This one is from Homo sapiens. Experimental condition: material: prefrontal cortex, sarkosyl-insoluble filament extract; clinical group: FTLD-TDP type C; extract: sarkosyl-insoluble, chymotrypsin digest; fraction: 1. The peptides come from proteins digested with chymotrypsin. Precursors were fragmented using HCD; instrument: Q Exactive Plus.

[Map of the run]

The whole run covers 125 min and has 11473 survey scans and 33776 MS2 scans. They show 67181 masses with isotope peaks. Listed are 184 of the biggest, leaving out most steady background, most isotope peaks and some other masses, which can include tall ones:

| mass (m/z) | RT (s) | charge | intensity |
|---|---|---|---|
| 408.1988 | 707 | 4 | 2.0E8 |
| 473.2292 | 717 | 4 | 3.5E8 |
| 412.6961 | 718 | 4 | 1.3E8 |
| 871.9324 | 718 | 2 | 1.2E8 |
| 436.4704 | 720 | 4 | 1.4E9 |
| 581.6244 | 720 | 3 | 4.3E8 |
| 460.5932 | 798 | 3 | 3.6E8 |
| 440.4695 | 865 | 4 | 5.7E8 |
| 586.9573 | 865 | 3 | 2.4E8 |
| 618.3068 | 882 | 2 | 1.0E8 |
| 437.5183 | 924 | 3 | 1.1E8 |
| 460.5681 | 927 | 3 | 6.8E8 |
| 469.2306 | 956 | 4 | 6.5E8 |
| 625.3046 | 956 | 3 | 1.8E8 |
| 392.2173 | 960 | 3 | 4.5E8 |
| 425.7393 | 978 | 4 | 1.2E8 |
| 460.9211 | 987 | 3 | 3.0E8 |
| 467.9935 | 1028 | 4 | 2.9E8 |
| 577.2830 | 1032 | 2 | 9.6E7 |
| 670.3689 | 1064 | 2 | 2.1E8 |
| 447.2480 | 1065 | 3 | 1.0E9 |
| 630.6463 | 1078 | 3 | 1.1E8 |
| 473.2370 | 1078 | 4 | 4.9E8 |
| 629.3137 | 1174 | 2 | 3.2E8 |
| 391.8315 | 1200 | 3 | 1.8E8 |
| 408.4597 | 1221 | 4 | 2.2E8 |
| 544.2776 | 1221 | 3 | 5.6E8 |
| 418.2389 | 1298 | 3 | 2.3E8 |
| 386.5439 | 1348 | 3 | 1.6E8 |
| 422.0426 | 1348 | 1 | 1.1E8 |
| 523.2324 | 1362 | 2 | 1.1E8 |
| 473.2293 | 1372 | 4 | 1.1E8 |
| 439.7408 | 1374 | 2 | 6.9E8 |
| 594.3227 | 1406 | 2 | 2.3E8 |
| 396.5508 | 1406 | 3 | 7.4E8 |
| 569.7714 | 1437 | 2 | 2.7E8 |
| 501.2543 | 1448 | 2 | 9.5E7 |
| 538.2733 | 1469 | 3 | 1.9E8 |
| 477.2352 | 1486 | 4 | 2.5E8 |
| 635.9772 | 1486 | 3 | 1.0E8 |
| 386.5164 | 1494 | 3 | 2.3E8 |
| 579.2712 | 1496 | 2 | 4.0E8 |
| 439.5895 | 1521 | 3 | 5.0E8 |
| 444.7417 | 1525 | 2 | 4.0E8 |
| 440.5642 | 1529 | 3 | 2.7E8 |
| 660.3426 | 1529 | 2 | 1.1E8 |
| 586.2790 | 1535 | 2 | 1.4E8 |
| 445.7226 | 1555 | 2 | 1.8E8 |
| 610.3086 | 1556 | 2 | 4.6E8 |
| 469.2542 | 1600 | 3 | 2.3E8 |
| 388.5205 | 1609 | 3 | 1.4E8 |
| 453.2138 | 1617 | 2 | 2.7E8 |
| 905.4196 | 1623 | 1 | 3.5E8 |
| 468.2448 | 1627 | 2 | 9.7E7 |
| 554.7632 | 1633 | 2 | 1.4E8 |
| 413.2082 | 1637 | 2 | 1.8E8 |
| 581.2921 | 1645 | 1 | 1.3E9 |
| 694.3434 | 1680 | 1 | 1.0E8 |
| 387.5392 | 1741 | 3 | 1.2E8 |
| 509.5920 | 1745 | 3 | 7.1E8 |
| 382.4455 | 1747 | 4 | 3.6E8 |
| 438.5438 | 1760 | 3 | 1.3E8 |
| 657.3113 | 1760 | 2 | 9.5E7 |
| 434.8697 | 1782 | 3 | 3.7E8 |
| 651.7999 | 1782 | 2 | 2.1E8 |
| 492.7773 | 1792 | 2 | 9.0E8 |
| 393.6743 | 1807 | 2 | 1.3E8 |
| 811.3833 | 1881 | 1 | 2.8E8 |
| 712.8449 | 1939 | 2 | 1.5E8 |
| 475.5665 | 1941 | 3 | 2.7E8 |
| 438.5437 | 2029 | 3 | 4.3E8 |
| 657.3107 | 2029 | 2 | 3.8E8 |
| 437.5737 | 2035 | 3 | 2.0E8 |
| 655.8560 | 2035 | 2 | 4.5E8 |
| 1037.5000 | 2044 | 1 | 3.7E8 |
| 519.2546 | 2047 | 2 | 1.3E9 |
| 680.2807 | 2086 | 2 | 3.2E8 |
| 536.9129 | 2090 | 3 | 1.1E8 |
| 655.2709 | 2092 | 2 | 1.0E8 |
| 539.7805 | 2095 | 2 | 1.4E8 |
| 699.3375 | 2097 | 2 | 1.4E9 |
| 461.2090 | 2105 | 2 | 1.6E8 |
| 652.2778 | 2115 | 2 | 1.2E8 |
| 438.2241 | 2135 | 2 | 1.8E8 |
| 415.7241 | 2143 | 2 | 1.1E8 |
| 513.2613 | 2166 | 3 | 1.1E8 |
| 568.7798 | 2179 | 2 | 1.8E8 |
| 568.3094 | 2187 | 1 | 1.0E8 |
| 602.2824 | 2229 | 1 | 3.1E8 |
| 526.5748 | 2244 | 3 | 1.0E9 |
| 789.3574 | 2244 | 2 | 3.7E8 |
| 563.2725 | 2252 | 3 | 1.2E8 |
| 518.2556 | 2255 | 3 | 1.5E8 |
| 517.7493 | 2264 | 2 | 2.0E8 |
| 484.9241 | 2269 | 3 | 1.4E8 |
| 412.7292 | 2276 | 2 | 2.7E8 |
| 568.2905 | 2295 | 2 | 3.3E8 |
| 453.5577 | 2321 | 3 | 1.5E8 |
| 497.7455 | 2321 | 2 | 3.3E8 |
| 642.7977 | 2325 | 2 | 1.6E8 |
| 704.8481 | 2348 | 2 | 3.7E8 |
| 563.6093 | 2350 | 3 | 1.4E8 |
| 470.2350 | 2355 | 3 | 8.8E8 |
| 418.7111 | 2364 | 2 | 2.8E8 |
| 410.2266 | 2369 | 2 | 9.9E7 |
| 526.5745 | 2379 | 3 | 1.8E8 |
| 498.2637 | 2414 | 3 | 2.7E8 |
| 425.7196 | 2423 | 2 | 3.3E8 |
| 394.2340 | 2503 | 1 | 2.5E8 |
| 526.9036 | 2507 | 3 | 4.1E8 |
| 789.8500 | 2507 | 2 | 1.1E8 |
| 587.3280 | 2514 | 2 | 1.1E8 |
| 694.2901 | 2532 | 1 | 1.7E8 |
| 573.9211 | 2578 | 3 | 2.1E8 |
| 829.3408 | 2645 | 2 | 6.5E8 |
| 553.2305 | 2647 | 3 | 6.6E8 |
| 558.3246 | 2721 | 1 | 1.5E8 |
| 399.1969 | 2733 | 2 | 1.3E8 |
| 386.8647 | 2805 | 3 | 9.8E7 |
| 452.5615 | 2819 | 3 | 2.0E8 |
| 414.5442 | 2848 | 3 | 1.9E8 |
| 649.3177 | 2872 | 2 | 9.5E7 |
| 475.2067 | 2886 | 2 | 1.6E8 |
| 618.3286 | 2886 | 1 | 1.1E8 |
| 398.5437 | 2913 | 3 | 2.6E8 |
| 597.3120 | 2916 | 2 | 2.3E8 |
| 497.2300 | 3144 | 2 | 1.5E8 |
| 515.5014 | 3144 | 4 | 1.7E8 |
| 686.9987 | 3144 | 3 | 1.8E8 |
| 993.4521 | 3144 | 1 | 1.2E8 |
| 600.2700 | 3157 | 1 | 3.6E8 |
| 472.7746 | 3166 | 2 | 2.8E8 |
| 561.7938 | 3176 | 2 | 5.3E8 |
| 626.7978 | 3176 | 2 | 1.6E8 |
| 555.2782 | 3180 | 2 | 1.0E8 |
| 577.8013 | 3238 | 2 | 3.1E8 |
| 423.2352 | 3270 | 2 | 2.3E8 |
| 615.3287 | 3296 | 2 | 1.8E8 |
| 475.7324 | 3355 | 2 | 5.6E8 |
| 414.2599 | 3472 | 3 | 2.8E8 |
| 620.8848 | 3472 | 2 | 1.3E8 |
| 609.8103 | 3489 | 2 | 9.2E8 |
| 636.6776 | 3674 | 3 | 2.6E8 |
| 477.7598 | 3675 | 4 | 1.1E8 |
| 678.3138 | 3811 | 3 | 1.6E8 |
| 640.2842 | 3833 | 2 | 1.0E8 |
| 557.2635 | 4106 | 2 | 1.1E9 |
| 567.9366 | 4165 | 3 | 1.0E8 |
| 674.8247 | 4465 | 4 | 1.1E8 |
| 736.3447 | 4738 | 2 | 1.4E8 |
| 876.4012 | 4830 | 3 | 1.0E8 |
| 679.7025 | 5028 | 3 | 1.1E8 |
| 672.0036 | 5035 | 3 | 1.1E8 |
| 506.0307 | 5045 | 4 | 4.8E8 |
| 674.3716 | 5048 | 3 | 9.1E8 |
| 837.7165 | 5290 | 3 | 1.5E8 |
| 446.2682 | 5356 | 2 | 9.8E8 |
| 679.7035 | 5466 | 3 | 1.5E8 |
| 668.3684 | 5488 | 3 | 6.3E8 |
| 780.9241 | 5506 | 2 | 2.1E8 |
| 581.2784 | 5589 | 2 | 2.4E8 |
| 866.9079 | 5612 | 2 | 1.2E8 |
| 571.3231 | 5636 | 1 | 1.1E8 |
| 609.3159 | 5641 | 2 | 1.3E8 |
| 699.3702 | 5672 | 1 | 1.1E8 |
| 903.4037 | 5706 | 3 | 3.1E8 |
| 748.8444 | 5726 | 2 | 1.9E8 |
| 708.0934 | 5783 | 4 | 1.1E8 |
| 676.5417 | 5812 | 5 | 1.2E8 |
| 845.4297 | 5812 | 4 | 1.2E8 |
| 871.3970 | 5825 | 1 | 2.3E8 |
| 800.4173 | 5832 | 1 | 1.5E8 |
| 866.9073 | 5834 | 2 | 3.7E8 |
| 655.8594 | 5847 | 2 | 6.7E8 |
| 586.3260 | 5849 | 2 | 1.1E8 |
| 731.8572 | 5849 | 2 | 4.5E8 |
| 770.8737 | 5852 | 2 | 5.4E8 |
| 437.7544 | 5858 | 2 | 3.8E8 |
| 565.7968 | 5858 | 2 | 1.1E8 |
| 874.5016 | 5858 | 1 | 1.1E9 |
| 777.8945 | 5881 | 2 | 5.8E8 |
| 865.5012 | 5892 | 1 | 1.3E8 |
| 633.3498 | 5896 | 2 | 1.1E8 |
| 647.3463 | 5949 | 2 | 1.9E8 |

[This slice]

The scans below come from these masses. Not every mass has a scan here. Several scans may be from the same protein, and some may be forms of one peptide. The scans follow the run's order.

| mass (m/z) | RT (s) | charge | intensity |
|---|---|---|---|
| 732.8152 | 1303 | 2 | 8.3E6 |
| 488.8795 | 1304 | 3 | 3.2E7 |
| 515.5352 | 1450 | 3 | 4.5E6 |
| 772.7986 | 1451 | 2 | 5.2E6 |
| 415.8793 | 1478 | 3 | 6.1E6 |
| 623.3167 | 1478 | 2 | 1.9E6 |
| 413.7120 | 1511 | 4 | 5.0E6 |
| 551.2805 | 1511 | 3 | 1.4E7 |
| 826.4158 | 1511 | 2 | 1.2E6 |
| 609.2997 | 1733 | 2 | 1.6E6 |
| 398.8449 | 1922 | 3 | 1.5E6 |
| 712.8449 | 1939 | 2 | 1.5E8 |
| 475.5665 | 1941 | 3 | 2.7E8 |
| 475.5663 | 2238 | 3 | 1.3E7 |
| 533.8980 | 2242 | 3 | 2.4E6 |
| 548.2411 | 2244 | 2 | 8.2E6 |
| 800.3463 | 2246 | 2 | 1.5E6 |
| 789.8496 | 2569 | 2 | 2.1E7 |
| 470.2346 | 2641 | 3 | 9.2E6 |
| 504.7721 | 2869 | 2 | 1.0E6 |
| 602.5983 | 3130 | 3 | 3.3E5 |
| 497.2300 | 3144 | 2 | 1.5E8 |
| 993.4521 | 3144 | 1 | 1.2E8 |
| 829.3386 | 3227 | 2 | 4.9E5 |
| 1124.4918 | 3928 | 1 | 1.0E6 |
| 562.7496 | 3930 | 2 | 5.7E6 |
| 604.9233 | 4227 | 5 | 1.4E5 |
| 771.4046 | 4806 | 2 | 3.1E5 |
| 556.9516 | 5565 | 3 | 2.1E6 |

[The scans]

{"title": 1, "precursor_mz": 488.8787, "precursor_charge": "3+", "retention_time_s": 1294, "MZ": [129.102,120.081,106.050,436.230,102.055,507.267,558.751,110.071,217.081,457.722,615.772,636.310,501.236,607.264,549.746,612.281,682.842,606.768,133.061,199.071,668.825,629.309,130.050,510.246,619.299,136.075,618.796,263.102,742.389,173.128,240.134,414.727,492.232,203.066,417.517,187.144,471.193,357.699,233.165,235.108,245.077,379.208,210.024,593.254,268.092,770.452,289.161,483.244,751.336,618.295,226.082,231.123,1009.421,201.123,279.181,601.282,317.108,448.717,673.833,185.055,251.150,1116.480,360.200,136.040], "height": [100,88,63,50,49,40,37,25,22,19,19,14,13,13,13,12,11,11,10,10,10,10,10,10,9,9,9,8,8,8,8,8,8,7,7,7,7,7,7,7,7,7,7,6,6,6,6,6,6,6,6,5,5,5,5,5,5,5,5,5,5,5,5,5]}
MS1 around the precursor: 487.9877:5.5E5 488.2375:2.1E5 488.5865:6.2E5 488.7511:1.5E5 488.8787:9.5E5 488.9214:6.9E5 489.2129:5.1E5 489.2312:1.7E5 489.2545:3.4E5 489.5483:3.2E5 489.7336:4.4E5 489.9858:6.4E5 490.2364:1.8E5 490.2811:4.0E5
Peaks accounted for: 106.05 = y1; 263.10 = b2; 629.31 = b5; 742.39 = b6; 457.72 = b8^2+; 501.24 = b9^2+; 558.75 = b10^2+; 615.77 = b11^2+; 217.08 = y2-18; 593.25 = y11-17^2+; 510.25 = b4-18; 612.28 = b5-17; 448.72 = b8-18^2+; 492.23 = b9-18^2+; 549.75 = b10-18^2+; 606.77 = b11-18^2+; 607.26 = b11-17^2+; 235.11 = a2; 185.06 = internal-DS-18; 203.07 = internal-DS; 317.11 = internal-SDN; 102.06 = imm(E); 110.07 = imm(H); 120.08 = imm(F)
Peptide matches:
1) FDKHTLGDSDNES	firm, 99%

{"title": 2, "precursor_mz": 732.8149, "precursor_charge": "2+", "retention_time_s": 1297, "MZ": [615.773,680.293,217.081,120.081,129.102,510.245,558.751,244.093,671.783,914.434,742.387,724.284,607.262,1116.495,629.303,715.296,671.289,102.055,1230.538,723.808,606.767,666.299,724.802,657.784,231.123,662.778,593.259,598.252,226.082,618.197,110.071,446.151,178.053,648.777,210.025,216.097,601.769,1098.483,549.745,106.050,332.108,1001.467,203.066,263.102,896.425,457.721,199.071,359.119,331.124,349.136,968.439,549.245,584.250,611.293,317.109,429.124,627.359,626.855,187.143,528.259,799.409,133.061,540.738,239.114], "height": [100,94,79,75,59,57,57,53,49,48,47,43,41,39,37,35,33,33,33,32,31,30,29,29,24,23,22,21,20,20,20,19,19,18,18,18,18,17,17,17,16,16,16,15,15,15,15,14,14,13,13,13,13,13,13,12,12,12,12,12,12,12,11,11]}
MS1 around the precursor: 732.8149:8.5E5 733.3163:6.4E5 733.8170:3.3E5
The same neutral mass as scan 1, at another charge and at about the same time. The peaks in common include that scan's b2, b5, b6, b8^2+, b10^2+, b11^2+ and y1.
Peaks accounted for: 106.05 = y1; 349.14 = y3; 601.77 = y11^2+; 263.10 = b2; 528.26 = b4; 629.30 = b5; 742.39 = b6; 799.41 = b7; 914.43 = b8; 457.72 = b8^2+; 1001.47 = b9; 1116.50 = b10; 558.75 = b10^2+; 1230.54 = b11; 615.77 = b11^2+; 680.29 = b12^2+; 217.08 = y2-18; 331.12 = y3-18; 332.11 = y3-17; 446.15 = y4-18; 593.26 = y11-17^2+; 510.25 = b4-18; 611.29 = b5-18; 896.43 = b8-18; 1098.48 = b10-18; 549.75 = b10-18^2+; 606.77 = b11-18^2+; 607.26 = b11-17^2+; 671.29 = b12-18^2+; 671.78 = b12-17^2+; 723.81 = parent-18^2+; 203.07 = internal-DS; 216.10 = internal-NE-28; 226.08 = internal-NE-18; 239.11 = internal-HT; 244.09 = internal-NE; 317.11 = internal-SDN; 359.12 = internal-DNE; 102.06 = imm(E); 110.07 = imm(H); 120.08 = imm(F)
Peptide matches:
1) FDKHTLGDSDNES	firm, 99%

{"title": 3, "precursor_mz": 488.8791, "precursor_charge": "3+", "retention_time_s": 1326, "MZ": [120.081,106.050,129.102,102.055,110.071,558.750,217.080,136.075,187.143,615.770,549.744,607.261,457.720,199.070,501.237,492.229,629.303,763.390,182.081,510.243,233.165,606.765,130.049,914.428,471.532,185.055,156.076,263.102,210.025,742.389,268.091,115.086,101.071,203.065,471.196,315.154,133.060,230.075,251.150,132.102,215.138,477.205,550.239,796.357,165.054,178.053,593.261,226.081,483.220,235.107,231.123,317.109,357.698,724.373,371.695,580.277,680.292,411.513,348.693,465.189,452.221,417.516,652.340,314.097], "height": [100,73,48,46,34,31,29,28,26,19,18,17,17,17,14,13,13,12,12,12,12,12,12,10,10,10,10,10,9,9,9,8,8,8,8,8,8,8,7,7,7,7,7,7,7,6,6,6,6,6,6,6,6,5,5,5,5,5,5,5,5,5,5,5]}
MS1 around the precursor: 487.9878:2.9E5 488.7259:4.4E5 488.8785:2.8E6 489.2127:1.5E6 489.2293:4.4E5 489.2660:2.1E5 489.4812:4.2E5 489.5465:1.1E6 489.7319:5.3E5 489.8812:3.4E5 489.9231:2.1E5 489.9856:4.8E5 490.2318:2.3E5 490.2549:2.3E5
The same neutral mass as scan 2, in a different charge state and at about the same time. The peaks in common include scan 2's b5, b6, b8, b8^2+, b10^2+, b11^2+, b12^2+ and y1.
Peaks accounted for: 106.05 = y1; 263.10 = b2; 629.30 = b5; 315.15 = b5^2+; 742.39 = b6; 371.70 = b6^2+; 914.43 = b8; 457.72 = b8^2+; 501.24 = b9^2+; 558.75 = b10^2+; 615.77 = b11^2+; 680.29 = b12^2+; 217.08 = y2-18; 510.24 = b4-18; 724.37 = b6-18; 492.23 = b9-18^2+; 549.74 = b10-18^2+; 550.24 = b10-17^2+; 606.77 = b11-18^2+; 607.26 = b11-17^2+; 235.11 = a2; 185.06 = internal-DS-18; 187.14 = internal-TL-28; 203.07 = internal-DS; 215.14 = internal-TL; 230.08 = internal-DN; 317.11 = internal-SDN; 102.06 = imm(E); 110.07 = imm(H); 120.08 = imm(F)
Peptide matches:
1) FDKHTLGDSDNES	firm, 99%

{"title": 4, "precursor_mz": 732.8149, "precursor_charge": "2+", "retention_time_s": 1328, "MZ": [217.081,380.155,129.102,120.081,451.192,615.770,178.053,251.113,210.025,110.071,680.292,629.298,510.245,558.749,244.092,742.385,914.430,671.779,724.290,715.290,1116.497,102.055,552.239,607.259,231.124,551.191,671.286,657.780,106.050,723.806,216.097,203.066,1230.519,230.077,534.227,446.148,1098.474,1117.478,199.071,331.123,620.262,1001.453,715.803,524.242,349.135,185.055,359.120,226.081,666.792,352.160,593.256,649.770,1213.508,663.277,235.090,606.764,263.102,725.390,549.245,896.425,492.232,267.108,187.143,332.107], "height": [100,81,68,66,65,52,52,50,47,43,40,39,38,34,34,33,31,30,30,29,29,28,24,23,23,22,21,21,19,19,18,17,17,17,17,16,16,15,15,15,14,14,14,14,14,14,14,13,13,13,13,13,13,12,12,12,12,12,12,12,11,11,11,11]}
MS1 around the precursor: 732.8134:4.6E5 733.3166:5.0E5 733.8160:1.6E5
Same precursor as scan 2. Recurring here: scan 2's b9, b10, b10^2+, b11, b11^2+, b12^2+, y1 and y3.
Peaks accounted for: 106.05 = y1; 235.09 = y2; 349.14 = y3; 551.19 = y5; 263.10 = b2; 629.30 = b5; 742.39 = b6; 914.43 = b8; 1001.45 = b9; 1116.50 = b10; 558.75 = b10^2+; 1230.52 = b11; 615.77 = b11^2+; 680.29 = b12^2+; 217.08 = y2-18; 331.12 = y3-18; 332.11 = y3-17; 446.15 = y4-18; 593.26 = y11-17^2+; 510.25 = b4-18; 896.43 = b8-18; 492.23 = b9-18^2+; 1098.47 = b10-18; 1213.51 = b11-17; 606.76 = b11-18^2+; 607.26 = b11-17^2+; 671.29 = b12-18^2+; 671.78 = b12-17^2+; 723.81 = parent-18^2+; 724.29 = parent-17^2+; 185.06 = internal-DS-18; 203.07 = internal-DS; 216.10 = internal-NE-28; 226.08 = internal-NE-18; 230.08 = internal-DN; 244.09 = internal-NE; 359.12 = internal-DNE; 102.06 = imm(E); 110.07 = imm(H); 120.08 = imm(F)
Peptide matches:
1) FDKHTLGDSDNES	firm, 99%

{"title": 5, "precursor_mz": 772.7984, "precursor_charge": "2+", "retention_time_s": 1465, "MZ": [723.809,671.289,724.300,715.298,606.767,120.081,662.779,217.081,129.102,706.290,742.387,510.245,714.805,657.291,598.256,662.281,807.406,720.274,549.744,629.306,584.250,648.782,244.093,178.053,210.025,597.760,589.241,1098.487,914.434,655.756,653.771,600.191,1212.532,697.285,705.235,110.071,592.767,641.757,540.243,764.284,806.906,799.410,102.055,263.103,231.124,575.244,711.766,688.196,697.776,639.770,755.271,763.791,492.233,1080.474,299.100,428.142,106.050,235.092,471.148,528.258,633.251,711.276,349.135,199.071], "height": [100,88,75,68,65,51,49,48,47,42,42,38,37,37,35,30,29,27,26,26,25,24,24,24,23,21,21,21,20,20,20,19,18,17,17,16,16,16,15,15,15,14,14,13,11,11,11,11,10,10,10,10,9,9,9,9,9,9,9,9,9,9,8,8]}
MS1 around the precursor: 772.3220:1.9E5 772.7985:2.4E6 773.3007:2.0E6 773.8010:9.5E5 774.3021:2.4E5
Against scan 3, the neutral mass is about 79.97 Da heavier. Shared peaks include that scan's b2, b5, b6, b8 and y1. Moved by the same mass, divided by the ion's charge: that scan's b11^2+ to 655.76, b12^2+ to 720.27.
Peaks accounted for: 106.05 = y1; 235.09 = y2; 349.14 = y3; 641.76 = y11^2+; 263.10 = b2; 528.26 = b4; 629.31 = b5; 742.39 = b6; 799.41 = b7; 914.43 = b8; 655.76 = b11^2+; 720.27 = b12^2+; 217.08 = y2-18; 705.24 = y7-98; 592.77 = y11-98^2+; 510.25 = b4-18; 492.23 = b9-98^2+; 1098.49 = b10-98; 549.74 = b10-98^2+; 1212.53 = b11-98; 606.77 = b11-98^2+; 671.29 = b12-98^2+; 711.28 = b12-18^2+; 711.77 = b12-17^2+; 723.81 = parent-98^2+; 763.79 = parent-18^2+; 764.28 = parent-17^2+; 244.09 = internal-NE; 102.06 = imm(E); 110.07 = imm(H); 120.08 = imm(F)
Peptide matches:
1) FDKHTLGDS(ph)DNES	firm, 99%

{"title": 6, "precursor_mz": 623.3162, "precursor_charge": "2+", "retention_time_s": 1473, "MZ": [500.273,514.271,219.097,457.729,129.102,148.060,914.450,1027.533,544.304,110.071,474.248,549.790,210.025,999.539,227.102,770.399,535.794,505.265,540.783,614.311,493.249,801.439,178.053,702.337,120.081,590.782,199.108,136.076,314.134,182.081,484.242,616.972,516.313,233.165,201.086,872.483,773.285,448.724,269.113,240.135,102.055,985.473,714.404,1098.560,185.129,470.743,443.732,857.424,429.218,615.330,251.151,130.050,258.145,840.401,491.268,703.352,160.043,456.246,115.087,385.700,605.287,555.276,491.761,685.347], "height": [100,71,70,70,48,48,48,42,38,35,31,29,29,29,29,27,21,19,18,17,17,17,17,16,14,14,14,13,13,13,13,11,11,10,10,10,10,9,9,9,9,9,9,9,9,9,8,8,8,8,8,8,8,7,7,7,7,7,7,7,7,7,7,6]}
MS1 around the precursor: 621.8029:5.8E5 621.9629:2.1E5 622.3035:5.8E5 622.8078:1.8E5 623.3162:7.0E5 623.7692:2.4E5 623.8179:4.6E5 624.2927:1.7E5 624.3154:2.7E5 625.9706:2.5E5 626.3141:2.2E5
Peaks accounted for: 148.06 = y1; 219.10 = y2; 702.34 = y7; 544.30 = b5; 770.40 = b7; 385.70 = b7^2+; 857.42 = b8; 429.22 = b8^2+; 914.45 = b9; 457.73 = b9^2+; 1027.53 = b10; 514.27 = b10^2+; 1098.56 = b11; 549.79 = b11^2+; 130.05 = y1-18; 201.09 = y2-18; 840.40 = b8-17; 448.72 = b9-18^2+; 505.27 = b10-18^2+; 540.78 = b11-18^2+; 999.54 = a10; 614.31 = parent-18^2+; 185.13 = internal-LA; 199.11 = internal-PE-28; 227.10 = internal-PE; 240.14 = internal-SGL-18; 258.15 = internal-SGL; 314.13 = internal-PES; 484.24 = internal-PESGL; 555.28 = internal-PESGLA; 102.06 = imm(E)
Peptide matches:
1) RKMGAPESGLAE	firm, 98%

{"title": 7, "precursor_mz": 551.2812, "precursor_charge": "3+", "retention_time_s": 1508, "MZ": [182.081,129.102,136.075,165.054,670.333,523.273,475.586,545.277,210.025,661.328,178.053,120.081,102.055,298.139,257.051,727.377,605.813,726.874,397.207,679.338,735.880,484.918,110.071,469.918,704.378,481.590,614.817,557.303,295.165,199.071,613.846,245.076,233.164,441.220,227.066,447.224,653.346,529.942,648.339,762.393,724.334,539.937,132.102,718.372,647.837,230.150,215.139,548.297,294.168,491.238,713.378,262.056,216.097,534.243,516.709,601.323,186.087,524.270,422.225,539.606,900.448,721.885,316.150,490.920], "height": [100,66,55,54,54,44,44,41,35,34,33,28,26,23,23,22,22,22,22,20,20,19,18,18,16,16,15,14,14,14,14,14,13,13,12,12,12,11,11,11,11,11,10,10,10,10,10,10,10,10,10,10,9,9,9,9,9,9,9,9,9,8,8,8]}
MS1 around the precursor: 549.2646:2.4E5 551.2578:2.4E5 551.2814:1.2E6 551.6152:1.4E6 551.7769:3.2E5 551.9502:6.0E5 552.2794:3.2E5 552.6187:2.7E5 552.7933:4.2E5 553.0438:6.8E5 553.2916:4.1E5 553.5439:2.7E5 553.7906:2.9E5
Peaks accounted for: 182.08 = y1; 295.17 = y2; 653.35 = y5; 647.84 = y10^2+; 704.38 = y11^2+; 245.08 = b2; 614.82 = b10^2+; 679.34 = b11^2+; 735.88 = b12^2+; 227.07 = b2-18; 724.33 = b6-18; 491.24 = b8-18^2+; 605.81 = b10-18^2+; 670.33 = b11-18^2+; 726.87 = b12-18^2+; 102.06 = a1; 545.28 = parent-18^3+; 136.08 = imm(Y); 648.34 = y10^2+ M+1; 727.38 = b12-18^2+ M+1
Peptide matches:
1) EDLNRNKETKEIY	firm, 99%

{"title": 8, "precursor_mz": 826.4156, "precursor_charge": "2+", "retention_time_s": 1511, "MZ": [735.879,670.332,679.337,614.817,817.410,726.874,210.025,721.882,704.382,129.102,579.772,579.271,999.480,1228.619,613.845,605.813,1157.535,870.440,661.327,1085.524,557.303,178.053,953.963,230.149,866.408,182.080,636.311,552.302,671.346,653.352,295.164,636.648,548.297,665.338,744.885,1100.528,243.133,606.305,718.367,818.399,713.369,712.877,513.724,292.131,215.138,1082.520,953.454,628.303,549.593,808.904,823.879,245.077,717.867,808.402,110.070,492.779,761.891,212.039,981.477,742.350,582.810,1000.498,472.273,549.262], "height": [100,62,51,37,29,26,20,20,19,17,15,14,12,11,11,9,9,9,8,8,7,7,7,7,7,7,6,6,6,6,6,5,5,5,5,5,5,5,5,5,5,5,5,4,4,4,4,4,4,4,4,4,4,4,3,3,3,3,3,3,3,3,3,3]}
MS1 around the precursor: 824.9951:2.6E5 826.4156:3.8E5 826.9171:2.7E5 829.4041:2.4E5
The same neutral mass as scan 7, at another charge and at about the same time. The peaks in common include scan 7's b2, b10^2+, b11^2+, b12^2+, y1, y2, y5 and y11^2+.
Peaks accounted for: 182.08 = y1; 295.16 = y2; 552.30 = y4; 653.35 = y5; 704.38 = y11^2+; 761.89 = y12^2+; 245.08 = b2; 628.30 = b5; 742.35 = b6; 870.44 = b7; 999.48 = b8; 1100.53 = b9; 1228.62 = b10; 614.82 = b10^2+; 679.34 = b11^2+; 735.88 = b12^2+; 981.48 = b8-18; 1082.52 = b9-18; 605.81 = b10-18^2+; 606.31 = b10-17^2+; 670.33 = b11-18^2+; 726.87 = b12-18^2+; 817.41 = parent-18^2+; 215.14 = internal-EI-28; 230.15 = internal-TK; 243.13 = internal-EI; 472.27 = internal-TKEI
Peptide matches:
1) EDLNRNKETKEIY	firm, 99%

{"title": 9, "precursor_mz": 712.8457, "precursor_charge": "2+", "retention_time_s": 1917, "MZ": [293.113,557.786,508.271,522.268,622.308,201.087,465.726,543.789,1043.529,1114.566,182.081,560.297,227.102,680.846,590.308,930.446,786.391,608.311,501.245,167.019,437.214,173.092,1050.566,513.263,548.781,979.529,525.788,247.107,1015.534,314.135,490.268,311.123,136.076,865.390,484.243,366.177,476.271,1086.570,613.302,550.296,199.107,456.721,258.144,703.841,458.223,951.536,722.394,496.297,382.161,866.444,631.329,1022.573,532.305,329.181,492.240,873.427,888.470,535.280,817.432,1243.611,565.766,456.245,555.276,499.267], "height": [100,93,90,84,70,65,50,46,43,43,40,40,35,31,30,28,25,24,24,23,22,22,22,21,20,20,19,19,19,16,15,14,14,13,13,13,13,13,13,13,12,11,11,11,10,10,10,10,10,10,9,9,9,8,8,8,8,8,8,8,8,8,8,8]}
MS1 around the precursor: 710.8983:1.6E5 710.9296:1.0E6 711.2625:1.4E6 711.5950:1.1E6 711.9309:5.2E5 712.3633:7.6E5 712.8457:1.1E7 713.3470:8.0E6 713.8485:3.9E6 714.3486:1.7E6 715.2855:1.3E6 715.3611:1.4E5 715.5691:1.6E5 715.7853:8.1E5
Peaks accounted for: 182.08 = y1; 311.12 = y2; 382.16 = y3; 865.39 = y8; 560.30 = b5; 329.18 = b6^2+; 786.39 = b7; 873.43 = b8; 437.21 = b8^2+; 930.45 = b9; 465.73 = b9^2+; 1043.53 = b10; 522.27 = b10^2+; 1114.57 = b11; 557.79 = b11^2+; 1243.61 = b12; 622.31 = b12^2+; 293.11 = y2-18; 496.30 = b5-64; 722.39 = b7-64; 866.44 = b9-64; 456.72 = b9-18^2+; 979.53 = b10-64; 513.26 = b10-18^2+; 1050.57 = b11-64; 548.78 = b11-18^2+; 613.30 = b12-18^2+; 532.31 = a5; 1015.53 = a10; 1086.57 = a11; 680.85 = parent-64^2+; 703.84 = parent-18^2+; 173.09 = internal-AE-28; 199.11 = internal-PE-28; 201.09 = internal-AE; 227.10 = internal-PE; 258.14 = internal-SGL; 314.14 = internal-PES; 484.24 = internal-PESGL; 555.28 = internal-PESGLA; 136.08 = imm(Y)
Peptide matches:
1) RKM(ox)GAPESGLAEY	firm, 99%

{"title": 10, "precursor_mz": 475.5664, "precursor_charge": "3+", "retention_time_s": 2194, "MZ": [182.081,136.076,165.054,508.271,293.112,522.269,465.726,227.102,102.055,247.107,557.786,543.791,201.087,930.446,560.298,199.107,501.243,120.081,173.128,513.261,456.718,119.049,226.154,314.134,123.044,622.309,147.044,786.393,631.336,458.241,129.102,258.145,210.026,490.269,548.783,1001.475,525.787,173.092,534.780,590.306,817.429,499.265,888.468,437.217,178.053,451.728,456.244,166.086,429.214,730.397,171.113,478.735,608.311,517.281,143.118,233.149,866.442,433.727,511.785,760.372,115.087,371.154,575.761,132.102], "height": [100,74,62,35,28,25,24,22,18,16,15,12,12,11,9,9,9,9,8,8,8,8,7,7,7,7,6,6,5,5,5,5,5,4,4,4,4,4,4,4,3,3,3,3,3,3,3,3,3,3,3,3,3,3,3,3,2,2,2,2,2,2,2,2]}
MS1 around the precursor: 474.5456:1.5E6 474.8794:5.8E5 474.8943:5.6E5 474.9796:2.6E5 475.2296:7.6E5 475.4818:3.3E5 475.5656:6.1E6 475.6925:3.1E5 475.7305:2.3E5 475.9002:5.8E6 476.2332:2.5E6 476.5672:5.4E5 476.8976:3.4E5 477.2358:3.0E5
The same neutral mass as scan 9, at another charge, but 5 min later. Shared peaks include that scan's b7, b8^2+, b9, b9^2+, b10^2+, b11^2+, b12^2+ and y1.
Peaks accounted for: 182.08 = y1; 560.30 = b5; 786.39 = b7; 437.22 = b8^2+; 930.45 = b9; 465.73 = b9^2+; 522.27 = b10^2+; 557.79 = b11^2+; 622.31 = b12^2+; 293.11 = y2-18; 456.72 = b9-18^2+; 513.26 = b10-18^2+; 548.78 = b11-18^2+; 143.12 = internal-GL-28; 171.11 = internal-GL; 173.09 = internal-AE-28; 199.11 = internal-PE-28; 201.09 = internal-AE; 227.10 = internal-PE; 258.15 = internal-SGL; 314.13 = internal-PES; 371.15 = internal-PESG; 102.06 = imm(E); 136.08 = imm(Y)
Peptide matches:
1) RKM(ox)GAPESGLAEY	firm, 99%

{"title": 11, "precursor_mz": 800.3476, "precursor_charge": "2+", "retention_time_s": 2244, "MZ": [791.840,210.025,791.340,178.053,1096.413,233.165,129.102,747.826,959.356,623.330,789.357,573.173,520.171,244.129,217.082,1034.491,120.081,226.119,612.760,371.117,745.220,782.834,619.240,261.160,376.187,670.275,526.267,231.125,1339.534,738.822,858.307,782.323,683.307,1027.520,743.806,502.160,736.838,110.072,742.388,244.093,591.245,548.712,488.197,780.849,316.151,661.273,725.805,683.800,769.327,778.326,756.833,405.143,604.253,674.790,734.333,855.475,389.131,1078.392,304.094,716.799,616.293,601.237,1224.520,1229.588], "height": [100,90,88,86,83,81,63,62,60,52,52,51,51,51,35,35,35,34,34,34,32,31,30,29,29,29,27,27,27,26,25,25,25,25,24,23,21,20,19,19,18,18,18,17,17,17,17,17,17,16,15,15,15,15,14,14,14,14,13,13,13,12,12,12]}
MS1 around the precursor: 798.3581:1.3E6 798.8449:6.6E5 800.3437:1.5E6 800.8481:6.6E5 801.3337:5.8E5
Peaks accounted for: 371.12 = y3; 573.17 = y5; 745.22 = y7; 858.31 = y8; 959.36 = y9; 1096.41 = y10; 548.71 = y10^2+; 1224.52 = y11; 612.76 = y11^2+; 1339.53 = y12; 670.28 = y12^2+; 743.81 = y13^2+; 261.16 = b2; 376.19 = b3; 742.39 = b6; 855.48 = b7; 1027.52 = b9; 1229.59 = b11; 747.83 = b13^2+; 1078.39 = y10-18; 604.25 = y11-17^2+; 661.27 = y12-18^2+; 623.33 = b5-18; 738.82 = b13-18^2+; 233.17 = a2; 791.34 = parent-18^2+; 791.84 = parent-17^2+; 244.13 = internal-DK; 110.07 = imm(H); 120.08 = imm(F)
Peptide matches:
1) LFDKHTLGDSDNES, carrying a sodium ion in place of a proton (+21.982 Da) at an undetermined site	good, 90%

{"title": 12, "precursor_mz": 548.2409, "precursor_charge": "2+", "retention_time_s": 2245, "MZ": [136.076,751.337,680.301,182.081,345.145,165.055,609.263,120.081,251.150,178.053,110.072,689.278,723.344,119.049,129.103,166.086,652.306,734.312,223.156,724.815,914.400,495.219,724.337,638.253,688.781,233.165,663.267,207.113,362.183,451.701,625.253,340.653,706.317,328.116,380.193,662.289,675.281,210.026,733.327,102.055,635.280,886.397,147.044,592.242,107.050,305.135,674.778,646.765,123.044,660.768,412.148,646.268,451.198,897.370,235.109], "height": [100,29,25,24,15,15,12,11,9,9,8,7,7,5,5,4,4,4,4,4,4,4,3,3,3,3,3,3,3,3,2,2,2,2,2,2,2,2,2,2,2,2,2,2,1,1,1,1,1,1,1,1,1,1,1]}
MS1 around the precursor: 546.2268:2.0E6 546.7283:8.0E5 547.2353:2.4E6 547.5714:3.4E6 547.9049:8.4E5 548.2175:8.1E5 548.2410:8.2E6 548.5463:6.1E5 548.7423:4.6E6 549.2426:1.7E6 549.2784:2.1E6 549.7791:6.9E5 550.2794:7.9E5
Peaks accounted for: 182.08 = y1; 345.15 = y2; 251.15 = b2; 380.19 = b3; 495.22 = b4; 609.26 = b5; 305.14 = b5^2+; 680.30 = b6; 340.65 = b6^2+; 751.34 = b7; 914.40 = b8; 362.18 = b3-18; 592.24 = b5-17; 662.29 = b6-18; 663.27 = b6-17; 733.33 = b7-18; 734.31 = b7-17; 897.37 = b8-17; 223.16 = a2; 652.31 = a6; 723.34 = a7; 207.11 = internal-AY-28; 235.11 = internal-AY; 102.06 = imm(E); 110.07 = imm(H); 136.08 = imm(Y)
Peptide matches:
1) HLEDNAAYY	firm, 99%

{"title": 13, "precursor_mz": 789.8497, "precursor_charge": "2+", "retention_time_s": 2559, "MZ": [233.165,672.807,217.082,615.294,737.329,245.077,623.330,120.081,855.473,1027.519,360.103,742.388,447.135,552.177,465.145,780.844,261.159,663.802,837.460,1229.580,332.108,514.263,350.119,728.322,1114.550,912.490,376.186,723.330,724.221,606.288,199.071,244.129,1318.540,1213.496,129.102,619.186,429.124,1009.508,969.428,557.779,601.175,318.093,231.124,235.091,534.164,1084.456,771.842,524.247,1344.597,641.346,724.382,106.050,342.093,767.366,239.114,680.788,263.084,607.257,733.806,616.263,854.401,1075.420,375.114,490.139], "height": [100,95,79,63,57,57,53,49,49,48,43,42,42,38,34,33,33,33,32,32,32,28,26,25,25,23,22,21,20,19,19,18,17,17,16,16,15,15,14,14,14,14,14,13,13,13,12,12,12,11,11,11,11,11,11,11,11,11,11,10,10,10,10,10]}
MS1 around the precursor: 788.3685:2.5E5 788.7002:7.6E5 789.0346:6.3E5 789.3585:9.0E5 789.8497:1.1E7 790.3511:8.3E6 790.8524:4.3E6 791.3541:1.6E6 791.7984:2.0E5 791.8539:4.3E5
Relative to scan 11, the neutral mass is about 21.00 Da lighter. Shared peaks include scan 11's b2, b3, b6, b7, b9 and b11. Shifted by that mass, divided by the ion's charge: that scan's b13^2+ to 737.33, y3 to 350.12, y5 to 552.18, y7 to 724.22, y10 to 1075.42.
Peaks accounted for: 106.05 = y1; 235.09 = y2; 350.12 = y3; 465.15 = y4; 552.18 = y5; 724.22 = y7; 1075.42 = y10; 1318.54 = y12; 261.16 = b2; 376.19 = b3; 641.35 = b5; 742.39 = b6; 855.47 = b7; 912.49 = b8; 1027.52 = b9; 514.26 = b9^2+; 1114.55 = b10; 557.78 = b10^2+; 1229.58 = b11; 615.29 = b11^2+; 1344.60 = b12; 672.81 = b12^2+; 737.33 = b13^2+; 217.08 = y2-18; 332.11 = y3-18; 447.14 = y4-18; 534.16 = y5-18; 623.33 = b5-18; 724.38 = b6-18; 837.46 = b7-18; 1009.51 = b9-18; 606.29 = b11-18^2+; 663.80 = b12-18^2+; 728.32 = b13-18^2+; 233.17 = a2; 780.84 = parent-18^2+; 239.11 = internal-HT; 244.13 = internal-DK; 245.08 = internal-N(deam)E; 318.09 = internal-DSD; 342.09 = internal-DN(deam)E-18; 360.10 = internal-DN(deam)E; 375.11 = internal-GDSD; 120.08 = imm(F)
Peptide matches:
1) LFDKHTLGDSDN(deam)ES	firm, 99%

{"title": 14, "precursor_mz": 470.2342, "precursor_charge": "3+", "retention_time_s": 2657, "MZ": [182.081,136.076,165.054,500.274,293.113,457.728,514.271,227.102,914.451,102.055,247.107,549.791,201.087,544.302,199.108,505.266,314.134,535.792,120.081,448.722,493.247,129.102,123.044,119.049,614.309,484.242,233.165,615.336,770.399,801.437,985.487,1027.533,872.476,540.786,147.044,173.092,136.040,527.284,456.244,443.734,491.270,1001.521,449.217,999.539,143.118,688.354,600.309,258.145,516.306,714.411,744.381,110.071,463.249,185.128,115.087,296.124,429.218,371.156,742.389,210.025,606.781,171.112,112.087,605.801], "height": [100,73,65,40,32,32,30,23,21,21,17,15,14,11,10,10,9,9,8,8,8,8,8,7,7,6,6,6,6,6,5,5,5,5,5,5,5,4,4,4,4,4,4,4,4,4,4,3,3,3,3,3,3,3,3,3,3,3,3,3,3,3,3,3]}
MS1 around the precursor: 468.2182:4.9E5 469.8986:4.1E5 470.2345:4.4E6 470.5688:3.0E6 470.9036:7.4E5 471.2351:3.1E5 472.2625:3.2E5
Compared with scan 9, the neutral mass is about 16.00 Da lighter. Recurring here: that scan's y1. Shifted by that mass, divided by the ion's charge: that scan's b5 to 544.30, b7 to 770.40, b8^2+ to 429.22, b9 to 914.45, b9^2+ to 457.73.
Peaks accounted for: 182.08 = y1; 544.30 = b5; 770.40 = b7; 429.22 = b8^2+; 914.45 = b9; 457.73 = b9^2+; 1027.53 = b10; 514.27 = b10^2+; 549.79 = b11^2+; 614.31 = b12^2+; 293.11 = y2-18; 448.72 = b9-18^2+; 449.22 = b9-17^2+; 505.27 = b10-18^2+; 540.79 = b11-18^2+; 605.80 = b12-17^2+; 516.31 = a5; 999.54 = a10; 143.12 = internal-GL-28; 171.11 = internal-GL; 173.09 = internal-AE-28; 185.13 = internal-LA; 199.11 = internal-PE-28; 201.09 = internal-AE; 227.10 = internal-PE; 258.15 = internal-SGL; 296.12 = internal-PES-18; 314.13 = internal-PES; 371.16 = internal-PESG; 484.24 = internal-PESGL; 102.06 = imm(E); 112.09 = imm(R-17); 136.08 = imm(Y)
Peptide matches:
1) RKMGAPESGLAEY	firm, 99%

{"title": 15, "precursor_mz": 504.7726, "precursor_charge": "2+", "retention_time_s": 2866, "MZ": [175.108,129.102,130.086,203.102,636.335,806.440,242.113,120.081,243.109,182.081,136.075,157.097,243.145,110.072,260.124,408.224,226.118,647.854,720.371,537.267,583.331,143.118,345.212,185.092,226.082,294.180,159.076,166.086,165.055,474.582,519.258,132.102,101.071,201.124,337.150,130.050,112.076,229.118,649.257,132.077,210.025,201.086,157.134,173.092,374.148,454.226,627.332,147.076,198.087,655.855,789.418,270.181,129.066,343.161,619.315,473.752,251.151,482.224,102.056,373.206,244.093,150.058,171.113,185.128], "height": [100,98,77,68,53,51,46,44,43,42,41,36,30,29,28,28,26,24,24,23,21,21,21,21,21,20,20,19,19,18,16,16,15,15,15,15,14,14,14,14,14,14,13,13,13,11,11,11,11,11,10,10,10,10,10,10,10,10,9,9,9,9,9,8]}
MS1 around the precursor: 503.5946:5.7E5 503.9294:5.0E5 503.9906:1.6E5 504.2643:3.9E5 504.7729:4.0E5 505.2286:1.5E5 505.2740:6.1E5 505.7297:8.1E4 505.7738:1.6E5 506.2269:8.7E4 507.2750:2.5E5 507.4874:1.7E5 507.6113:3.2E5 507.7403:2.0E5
Peaks accounted for: 166.09 = y1; 294.18 = y2; 408.22 = y3; 537.27 = y4; 636.34 = y5; 806.44 = y7; 203.10 = b2; 260.12 = b3; 373.21 = b4; 519.26 = y4-18; 619.32 = y5-17; 789.42 = y7-17; 185.09 = b2-18; 242.11 = b3-18; 175.11 = a2; 345.21 = a4; 270.18 = internal-GIV; 343.16 = internal-VEN; 102.06 = imm(E); 120.08 = imm(F)
Peptide matches:
1) TTGIVENKF	firm, 99%

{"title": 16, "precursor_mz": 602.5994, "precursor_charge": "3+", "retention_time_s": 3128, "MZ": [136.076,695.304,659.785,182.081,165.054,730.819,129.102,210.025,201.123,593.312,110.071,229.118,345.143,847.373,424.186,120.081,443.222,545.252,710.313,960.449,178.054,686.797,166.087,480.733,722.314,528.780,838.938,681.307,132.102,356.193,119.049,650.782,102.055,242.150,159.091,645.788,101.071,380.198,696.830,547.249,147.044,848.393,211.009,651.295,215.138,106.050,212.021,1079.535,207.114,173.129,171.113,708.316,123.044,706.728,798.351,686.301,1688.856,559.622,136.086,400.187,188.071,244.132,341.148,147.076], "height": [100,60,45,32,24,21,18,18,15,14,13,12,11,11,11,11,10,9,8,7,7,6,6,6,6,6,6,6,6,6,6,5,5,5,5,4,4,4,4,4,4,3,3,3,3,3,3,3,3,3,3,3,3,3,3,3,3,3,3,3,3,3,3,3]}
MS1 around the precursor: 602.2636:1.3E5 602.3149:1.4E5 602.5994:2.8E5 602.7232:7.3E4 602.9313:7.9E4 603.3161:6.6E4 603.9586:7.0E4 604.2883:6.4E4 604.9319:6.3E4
Peaks accounted for: 182.08 = y1; 345.14 = y2; 166.09 = b3^2+; 547.25 = b5; 710.31 = b6; 847.37 = b7; 424.19 = b7^2+; 960.45 = b8; 480.73 = b8^2+; 545.25 = b9^2+; 659.79 = b11^2+; 695.30 = b12^2+; 730.82 = b13^2+; 400.19 = b4-18; 650.78 = b11-18^2+; 686.30 = b12-18^2+; 686.80 = b12-17^2+; 722.31 = b13-17^2+; 102.06 = imm(E); 110.07 = imm(H); 136.08 = imm(Y)
Peptide matches:
1) SRSSEYHLEDNAAYY with an M+1 precursor	firm, 99%

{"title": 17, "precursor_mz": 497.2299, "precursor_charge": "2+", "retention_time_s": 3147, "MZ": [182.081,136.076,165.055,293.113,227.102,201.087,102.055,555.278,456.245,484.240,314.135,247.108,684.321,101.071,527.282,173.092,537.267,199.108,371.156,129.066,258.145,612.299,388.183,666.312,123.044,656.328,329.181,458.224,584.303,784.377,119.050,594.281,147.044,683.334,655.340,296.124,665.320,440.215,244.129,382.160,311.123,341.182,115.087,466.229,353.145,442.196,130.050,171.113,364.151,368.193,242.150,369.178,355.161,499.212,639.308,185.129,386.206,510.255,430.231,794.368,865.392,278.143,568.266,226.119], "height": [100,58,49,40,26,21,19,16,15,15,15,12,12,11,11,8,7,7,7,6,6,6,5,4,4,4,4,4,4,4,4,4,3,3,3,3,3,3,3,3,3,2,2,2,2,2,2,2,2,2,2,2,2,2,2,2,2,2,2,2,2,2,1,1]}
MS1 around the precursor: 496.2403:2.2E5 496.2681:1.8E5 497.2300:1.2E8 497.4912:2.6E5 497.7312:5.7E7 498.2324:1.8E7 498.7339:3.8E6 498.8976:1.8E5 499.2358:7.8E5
Against scan 14, the neutral mass is about 415.24 Da lighter. The peaks in common include scan 14's y1. Shifted by that mass: scan 14's b5 to 129.07 (b2 here), b7 to 355.16 (b4 here), b9 to 499.21 (b6 here), b10 to 612.30 (b7 here).
Peaks accounted for: 182.08 = y1; 311.12 = y2; 382.16 = y3; 865.39 = y8; 129.07 = b2; 226.12 = b3; 355.16 = b4; 442.20 = b5; 499.21 = b6; 612.30 = b7; 683.33 = b8; 293.11 = y2-18; 364.15 = y3-18; 594.28 = b7-18; 665.32 = b8-18; 794.37 = b9-18; 101.07 = a2; 584.30 = a7; 655.34 = a8; 171.11 = internal-GL; 173.09 = internal-AE-28; 185.13 = internal-LA; 199.11 = internal-PE-28; 201.09 = internal-AE; 227.10 = internal-PE; 242.15 = internal-GLA; 258.15 = internal-SGL; 296.12 = internal-PES-18; 314.14 = internal-PES; 329.18 = internal-SGLA; 371.16 = internal-PESG; 484.24 = internal-PESGL; 555.28 = internal-PESGLA; 102.06 = imm(E); 136.08 = imm(Y)
Peptide matches:
1) GAPESGLAEY	firm, 99%

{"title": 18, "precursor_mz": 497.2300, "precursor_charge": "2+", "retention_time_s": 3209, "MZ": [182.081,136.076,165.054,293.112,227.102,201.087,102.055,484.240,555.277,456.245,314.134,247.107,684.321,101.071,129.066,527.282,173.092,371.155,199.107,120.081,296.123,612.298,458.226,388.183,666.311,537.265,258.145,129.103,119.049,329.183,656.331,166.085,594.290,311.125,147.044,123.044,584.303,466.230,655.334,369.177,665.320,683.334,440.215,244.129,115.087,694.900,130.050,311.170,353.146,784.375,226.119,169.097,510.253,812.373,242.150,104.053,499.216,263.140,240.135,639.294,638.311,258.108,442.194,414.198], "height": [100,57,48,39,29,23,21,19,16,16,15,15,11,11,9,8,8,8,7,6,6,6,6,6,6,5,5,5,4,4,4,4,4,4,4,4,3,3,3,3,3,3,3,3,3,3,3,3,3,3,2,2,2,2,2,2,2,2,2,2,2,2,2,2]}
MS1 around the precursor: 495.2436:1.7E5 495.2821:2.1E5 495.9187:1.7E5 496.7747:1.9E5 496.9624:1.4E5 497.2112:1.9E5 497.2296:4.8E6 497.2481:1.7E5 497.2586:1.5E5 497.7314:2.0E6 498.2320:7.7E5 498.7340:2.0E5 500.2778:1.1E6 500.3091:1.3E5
Same precursor as scan 17. Recurring here: scan 17's b2, b3, b5, b6, b7, b8, y1 and y2.
Peaks accounted for: 182.08 = y1; 311.13 = y2; 639.29 = y6; 129.07 = b2; 226.12 = b3; 442.19 = b5; 499.22 = b6; 612.30 = b7; 683.33 = b8; 812.37 = b9; 293.11 = y2-18; 594.29 = b7-18; 665.32 = b8-18; 101.07 = a2; 414.20 = a5; 584.30 = a7; 169.10 = internal-AP; 173.09 = internal-AE-28; 199.11 = internal-PE-28; 201.09 = internal-AE; 227.10 = internal-PE; 240.14 = internal-SGL-18; 242.15 = internal-GLA; 258.15 = internal-SGL; 296.12 = internal-PES-18; 314.13 = internal-PES; 329.18 = internal-SGLA; 371.16 = internal-PESG; 484.24 = internal-PESGL; 555.28 = internal-PESGLA; 102.06 = imm(E); 136.08 = imm(Y)
Peptide matches:
1) GAPESGLAEY	firm, 99%

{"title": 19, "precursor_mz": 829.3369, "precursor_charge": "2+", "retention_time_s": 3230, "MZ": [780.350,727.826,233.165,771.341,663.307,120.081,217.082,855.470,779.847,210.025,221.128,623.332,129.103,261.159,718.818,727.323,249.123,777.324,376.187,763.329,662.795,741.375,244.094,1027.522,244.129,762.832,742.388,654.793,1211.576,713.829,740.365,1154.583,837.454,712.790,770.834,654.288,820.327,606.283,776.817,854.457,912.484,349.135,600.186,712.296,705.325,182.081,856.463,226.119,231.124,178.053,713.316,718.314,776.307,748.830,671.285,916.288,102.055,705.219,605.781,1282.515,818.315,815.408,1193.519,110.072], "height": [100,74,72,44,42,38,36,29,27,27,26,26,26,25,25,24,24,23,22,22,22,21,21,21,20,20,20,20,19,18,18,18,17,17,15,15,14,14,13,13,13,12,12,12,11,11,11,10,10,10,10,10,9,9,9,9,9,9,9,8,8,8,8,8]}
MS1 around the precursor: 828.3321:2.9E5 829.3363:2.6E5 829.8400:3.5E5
Compared with scan 5, the neutral mass is about 113.08 Da heavier. Recurring here: scan 5's y3. Shifted by that mass: scan 5's b2 to 376.19 (b3 here), b5 to 742.39 (b6 here), b6 to 855.47 (b7 here), b7 to 912.48 (b8 here), b8 to 1027.52 (b9 here).
Peaks accounted for: 349.14 = y3; 916.29 = y8; 261.16 = b2; 376.19 = b3; 742.39 = b6; 855.47 = b7; 912.48 = b8; 1027.52 = b9; 712.30 = b12^2+; 776.82 = b13^2+; 217.08 = y2-18; 818.32 = y8-98; 623.33 = b5-18; 837.45 = b7-18; 1211.58 = b11-98; 606.28 = b11-98^2+; 663.31 = b12-98^2+; 727.83 = b13-98^2+; 233.17 = a2; 780.35 = parent-98^2+; 820.33 = parent-18^2+; 244.09 = internal-NE; 244.13 = internal-DK; 102.06 = imm(E); 110.07 = imm(H); 120.08 = imm(F); 777.32 = b13^2+ M+1
Peptide matches:
1) LFDKHTLGDS(ph)DNES	firm, 98%

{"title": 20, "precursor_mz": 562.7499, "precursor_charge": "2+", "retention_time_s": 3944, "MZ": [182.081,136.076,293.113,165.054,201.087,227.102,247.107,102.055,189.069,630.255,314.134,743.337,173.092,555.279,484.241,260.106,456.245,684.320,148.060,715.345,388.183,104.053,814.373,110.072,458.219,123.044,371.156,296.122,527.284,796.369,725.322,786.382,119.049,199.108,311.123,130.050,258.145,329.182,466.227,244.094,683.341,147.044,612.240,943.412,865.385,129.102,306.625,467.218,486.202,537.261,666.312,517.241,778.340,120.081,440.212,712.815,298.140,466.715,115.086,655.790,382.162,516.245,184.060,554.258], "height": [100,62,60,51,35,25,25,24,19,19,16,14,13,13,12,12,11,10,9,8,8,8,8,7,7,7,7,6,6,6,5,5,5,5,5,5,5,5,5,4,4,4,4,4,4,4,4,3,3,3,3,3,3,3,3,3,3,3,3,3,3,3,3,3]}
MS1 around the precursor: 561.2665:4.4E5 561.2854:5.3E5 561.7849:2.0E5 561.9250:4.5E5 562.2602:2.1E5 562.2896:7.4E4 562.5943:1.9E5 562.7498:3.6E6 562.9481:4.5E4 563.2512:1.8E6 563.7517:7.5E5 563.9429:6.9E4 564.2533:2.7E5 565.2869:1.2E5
Compared with scan 18, the neutral mass is about 131.04 Da heavier. Shared peaks include that scan's y1 and y2. Moved by the same mass: scan 18's b2 to 260.11 (b3 here), b6 to 630.26 (b7 here), b7 to 743.34 (b8 here), b8 to 814.37 (b9 here), b9 to 943.41 (b10 here).
Peaks accounted for: 182.08 = y1; 311.12 = y2; 382.16 = y3; 865.39 = y8; 189.07 = b2; 260.11 = b3; 486.20 = b5; 630.26 = b7; 743.34 = b8; 814.37 = b9; 943.41 = b10; 293.11 = y2-18; 612.24 = b7-18; 725.32 = b8-18; 796.37 = b9-18; 715.35 = a8; 786.38 = a9; 173.09 = internal-AE-28; 199.11 = internal-PE-28; 201.09 = internal-AE; 227.10 = internal-PE; 258.15 = internal-SGL; 296.12 = internal-PES-18; 298.14 = internal-APE; 314.13 = internal-PES; 329.18 = internal-SGLA; 371.16 = internal-PESG; 484.24 = internal-PESGL; 555.28 = internal-PESGLA; 102.06 = imm(E); 104.05 = imm(M); 136.08 = imm(Y)
Peptide matches:
1) MGAPESGLAEY	firm, 99%

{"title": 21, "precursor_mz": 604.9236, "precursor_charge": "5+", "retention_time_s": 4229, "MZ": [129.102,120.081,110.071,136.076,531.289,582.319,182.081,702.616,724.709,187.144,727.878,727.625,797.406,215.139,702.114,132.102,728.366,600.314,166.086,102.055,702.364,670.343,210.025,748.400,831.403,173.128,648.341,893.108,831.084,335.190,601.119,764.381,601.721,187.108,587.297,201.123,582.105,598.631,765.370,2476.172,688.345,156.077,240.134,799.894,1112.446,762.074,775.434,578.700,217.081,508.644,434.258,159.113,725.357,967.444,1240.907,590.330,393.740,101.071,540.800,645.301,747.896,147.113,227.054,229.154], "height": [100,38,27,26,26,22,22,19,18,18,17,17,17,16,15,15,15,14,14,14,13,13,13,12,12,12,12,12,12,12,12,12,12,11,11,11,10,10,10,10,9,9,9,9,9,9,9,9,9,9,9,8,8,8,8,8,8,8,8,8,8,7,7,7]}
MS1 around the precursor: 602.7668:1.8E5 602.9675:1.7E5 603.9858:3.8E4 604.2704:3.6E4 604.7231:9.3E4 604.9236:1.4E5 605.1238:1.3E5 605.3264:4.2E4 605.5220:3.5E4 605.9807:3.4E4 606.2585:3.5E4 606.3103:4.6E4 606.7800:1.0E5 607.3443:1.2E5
Peaks accounted for: -
Peptide matches: unassigned

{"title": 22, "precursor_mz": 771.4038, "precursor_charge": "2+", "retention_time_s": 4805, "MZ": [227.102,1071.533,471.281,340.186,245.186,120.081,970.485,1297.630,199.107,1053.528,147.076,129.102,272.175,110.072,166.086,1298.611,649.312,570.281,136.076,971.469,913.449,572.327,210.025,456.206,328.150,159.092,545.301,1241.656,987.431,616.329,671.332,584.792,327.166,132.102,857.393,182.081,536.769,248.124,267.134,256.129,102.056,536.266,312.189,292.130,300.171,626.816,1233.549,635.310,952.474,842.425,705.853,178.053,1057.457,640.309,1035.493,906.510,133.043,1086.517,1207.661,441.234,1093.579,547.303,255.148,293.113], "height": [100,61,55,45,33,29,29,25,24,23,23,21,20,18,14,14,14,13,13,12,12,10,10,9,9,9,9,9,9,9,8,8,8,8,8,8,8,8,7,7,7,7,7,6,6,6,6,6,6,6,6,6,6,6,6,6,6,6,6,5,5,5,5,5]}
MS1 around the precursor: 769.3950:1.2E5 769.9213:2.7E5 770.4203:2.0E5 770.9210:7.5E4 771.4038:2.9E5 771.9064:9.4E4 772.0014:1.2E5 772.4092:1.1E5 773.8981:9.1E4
Peaks accounted for: 132.10 = y1; 245.19 = y2; 471.28 = y4; 572.33 = y5; 256.13 = b3; 327.17 = b4; 456.21 = b5; 671.33 = b7; 857.39 = b9; 970.49 = b10; 1071.53 = b11; 536.27 = b11^2+; 584.79 = b12^2+; 1297.63 = b13; 649.31 = b13^2+; 705.85 = b14^2+; 952.47 = b10-18; 1053.53 = b11-18; 640.31 = b13-18^2+; 312.19 = internal-ITP; 328.15 = internal-TPE; 340.19 = internal-PEL; 441.23 = internal-EITP; 102.06 = imm(E); 536.77 = b11^2+ M+1
Peptide matches:
1) TGPAESKGEITPELL	firm, 98%

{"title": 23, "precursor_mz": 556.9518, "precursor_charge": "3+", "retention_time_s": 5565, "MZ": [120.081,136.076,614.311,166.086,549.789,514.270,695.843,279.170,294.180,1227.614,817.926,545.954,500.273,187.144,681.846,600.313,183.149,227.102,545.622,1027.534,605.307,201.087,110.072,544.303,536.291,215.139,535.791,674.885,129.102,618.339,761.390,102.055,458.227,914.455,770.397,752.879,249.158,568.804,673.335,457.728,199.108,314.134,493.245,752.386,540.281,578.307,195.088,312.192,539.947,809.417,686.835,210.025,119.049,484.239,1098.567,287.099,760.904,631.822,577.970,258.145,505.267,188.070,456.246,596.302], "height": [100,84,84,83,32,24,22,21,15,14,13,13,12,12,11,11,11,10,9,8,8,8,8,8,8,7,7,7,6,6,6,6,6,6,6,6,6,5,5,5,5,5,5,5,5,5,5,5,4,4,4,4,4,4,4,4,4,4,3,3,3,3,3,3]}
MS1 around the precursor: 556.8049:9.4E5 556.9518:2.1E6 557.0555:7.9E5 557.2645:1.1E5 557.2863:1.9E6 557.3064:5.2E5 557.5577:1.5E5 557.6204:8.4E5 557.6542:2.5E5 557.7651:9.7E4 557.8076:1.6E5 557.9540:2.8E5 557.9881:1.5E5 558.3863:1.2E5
Compared with scan 14, the neutral mass is about 260.15 Da heavier. Recurring here: scan 14's b5, b7, b9, b9^2+, b10, b10^2+, b11^2+ and b12^2+.
Peaks accounted for: 166.09 = y1; 279.17 = y2; 544.30 = b5; 770.40 = b7; 914.46 = b9; 457.73 = b9^2+; 1027.53 = b10; 514.27 = b10^2+; 1098.57 = b11; 549.79 = b11^2+; 1227.61 = b12; 614.31 = b12^2+; 695.84 = b13^2+; 752.39 = b14^2+; 505.27 = b10-18^2+; 605.31 = b12-18^2+; 686.84 = b13-18^2+; 199.11 = internal-PE-28; 201.09 = internal-AE; 227.10 = internal-PE; 258.15 = internal-SGL; 314.13 = internal-PES; 484.24 = internal-PESGL; 102.06 = imm(E); 120.08 = imm(F); 136.08 = imm(Y); 458.23 = b9^2+ M+1
Peptide matches:
1) RKMGAPESGLAEYLF	firm, 99%

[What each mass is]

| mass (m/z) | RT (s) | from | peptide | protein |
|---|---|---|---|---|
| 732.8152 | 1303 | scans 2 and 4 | FDKHTLGDSDNES | FTH1 |
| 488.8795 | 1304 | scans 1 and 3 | FDKHTLGDSDNES | FTH1 |
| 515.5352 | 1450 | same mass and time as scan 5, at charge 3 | FDKHTLGDS(ph)DNES | FTH1 |
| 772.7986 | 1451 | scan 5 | FDKHTLGDS(ph)DNES | FTH1 |
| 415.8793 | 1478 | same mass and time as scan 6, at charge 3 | RKMGAPESGLAE | FTH1 |
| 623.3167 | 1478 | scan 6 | RKMGAPESGLAE | FTH1 |
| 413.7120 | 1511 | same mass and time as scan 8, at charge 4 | EDLNRNKETKEIY | GNAZ |
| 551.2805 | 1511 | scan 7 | EDLNRNKETKEIY | GNAZ |
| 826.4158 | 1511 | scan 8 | EDLNRNKETKEIY | GNAZ |
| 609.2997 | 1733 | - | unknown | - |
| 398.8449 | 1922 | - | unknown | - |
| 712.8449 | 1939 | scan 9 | RKM(ox)GAPESGLAEY | FTH1 |
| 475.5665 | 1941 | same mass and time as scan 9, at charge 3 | RKM(ox)GAPESGLAEY | FTH1 |
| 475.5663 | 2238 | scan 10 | RKM(ox)GAPESGLAEY | FTH1 |
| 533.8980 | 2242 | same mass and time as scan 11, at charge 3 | LFDKHTLGDSDNES and a sodium ion in place of a proton (+21.982 Da), position not fixed by the fragments | FTH1 |
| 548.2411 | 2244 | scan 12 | HLEDNAAYY | GNAZ |
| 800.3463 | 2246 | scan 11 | LFDKHTLGDSDNES, carrying a sodium ion in place of a proton (+21.982 Da) at an undetermined site | FTH1 |
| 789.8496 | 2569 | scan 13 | LFDKHTLGDSDN(deam)ES | FTH1 |
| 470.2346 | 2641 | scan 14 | RKMGAPESGLAEY | FTH1 |
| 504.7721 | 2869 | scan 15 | TTGIVENKF | GNAZ |
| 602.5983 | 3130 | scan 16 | SRSSEYHLEDNAAYY with an M+1 precursor | GNAZ |
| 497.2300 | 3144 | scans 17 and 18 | GAPESGLAEY | FTH1 |
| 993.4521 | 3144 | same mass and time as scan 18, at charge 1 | GAPESGLAEY | FTH1 |
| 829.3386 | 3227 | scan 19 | LFDKHTLGDS(ph)DNES | FTH1 |
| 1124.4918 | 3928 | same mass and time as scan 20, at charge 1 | MGAPESGLAEY | FTH1 |
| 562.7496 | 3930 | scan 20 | MGAPESGLAEY | FTH1 |
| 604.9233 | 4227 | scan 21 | unknown | - |
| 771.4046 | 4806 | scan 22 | TGPAESKGEITPELL | GNAZ |
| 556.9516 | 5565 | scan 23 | RKMGAPESGLAEYLF | FTH1 |

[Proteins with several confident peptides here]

- Scans 1, 2, 3, 4, 5, 6, 9, 10, 11, 13, 14, 17, 18, 19, 20 and 23: 7 peptides of Ferritin heavy chain (FTH1, P02794). These scans cover residues 157-183 of its 183 residues.
- Scans 7, 8, 12, 15, 16 and 22: 5 peptides of Guanine nucleotide-binding protein G(z) subunit alpha (GNAZ, P19086). These scans cover residues 111-125, 142-156, 182-190 and 309-321 of its 355 residues.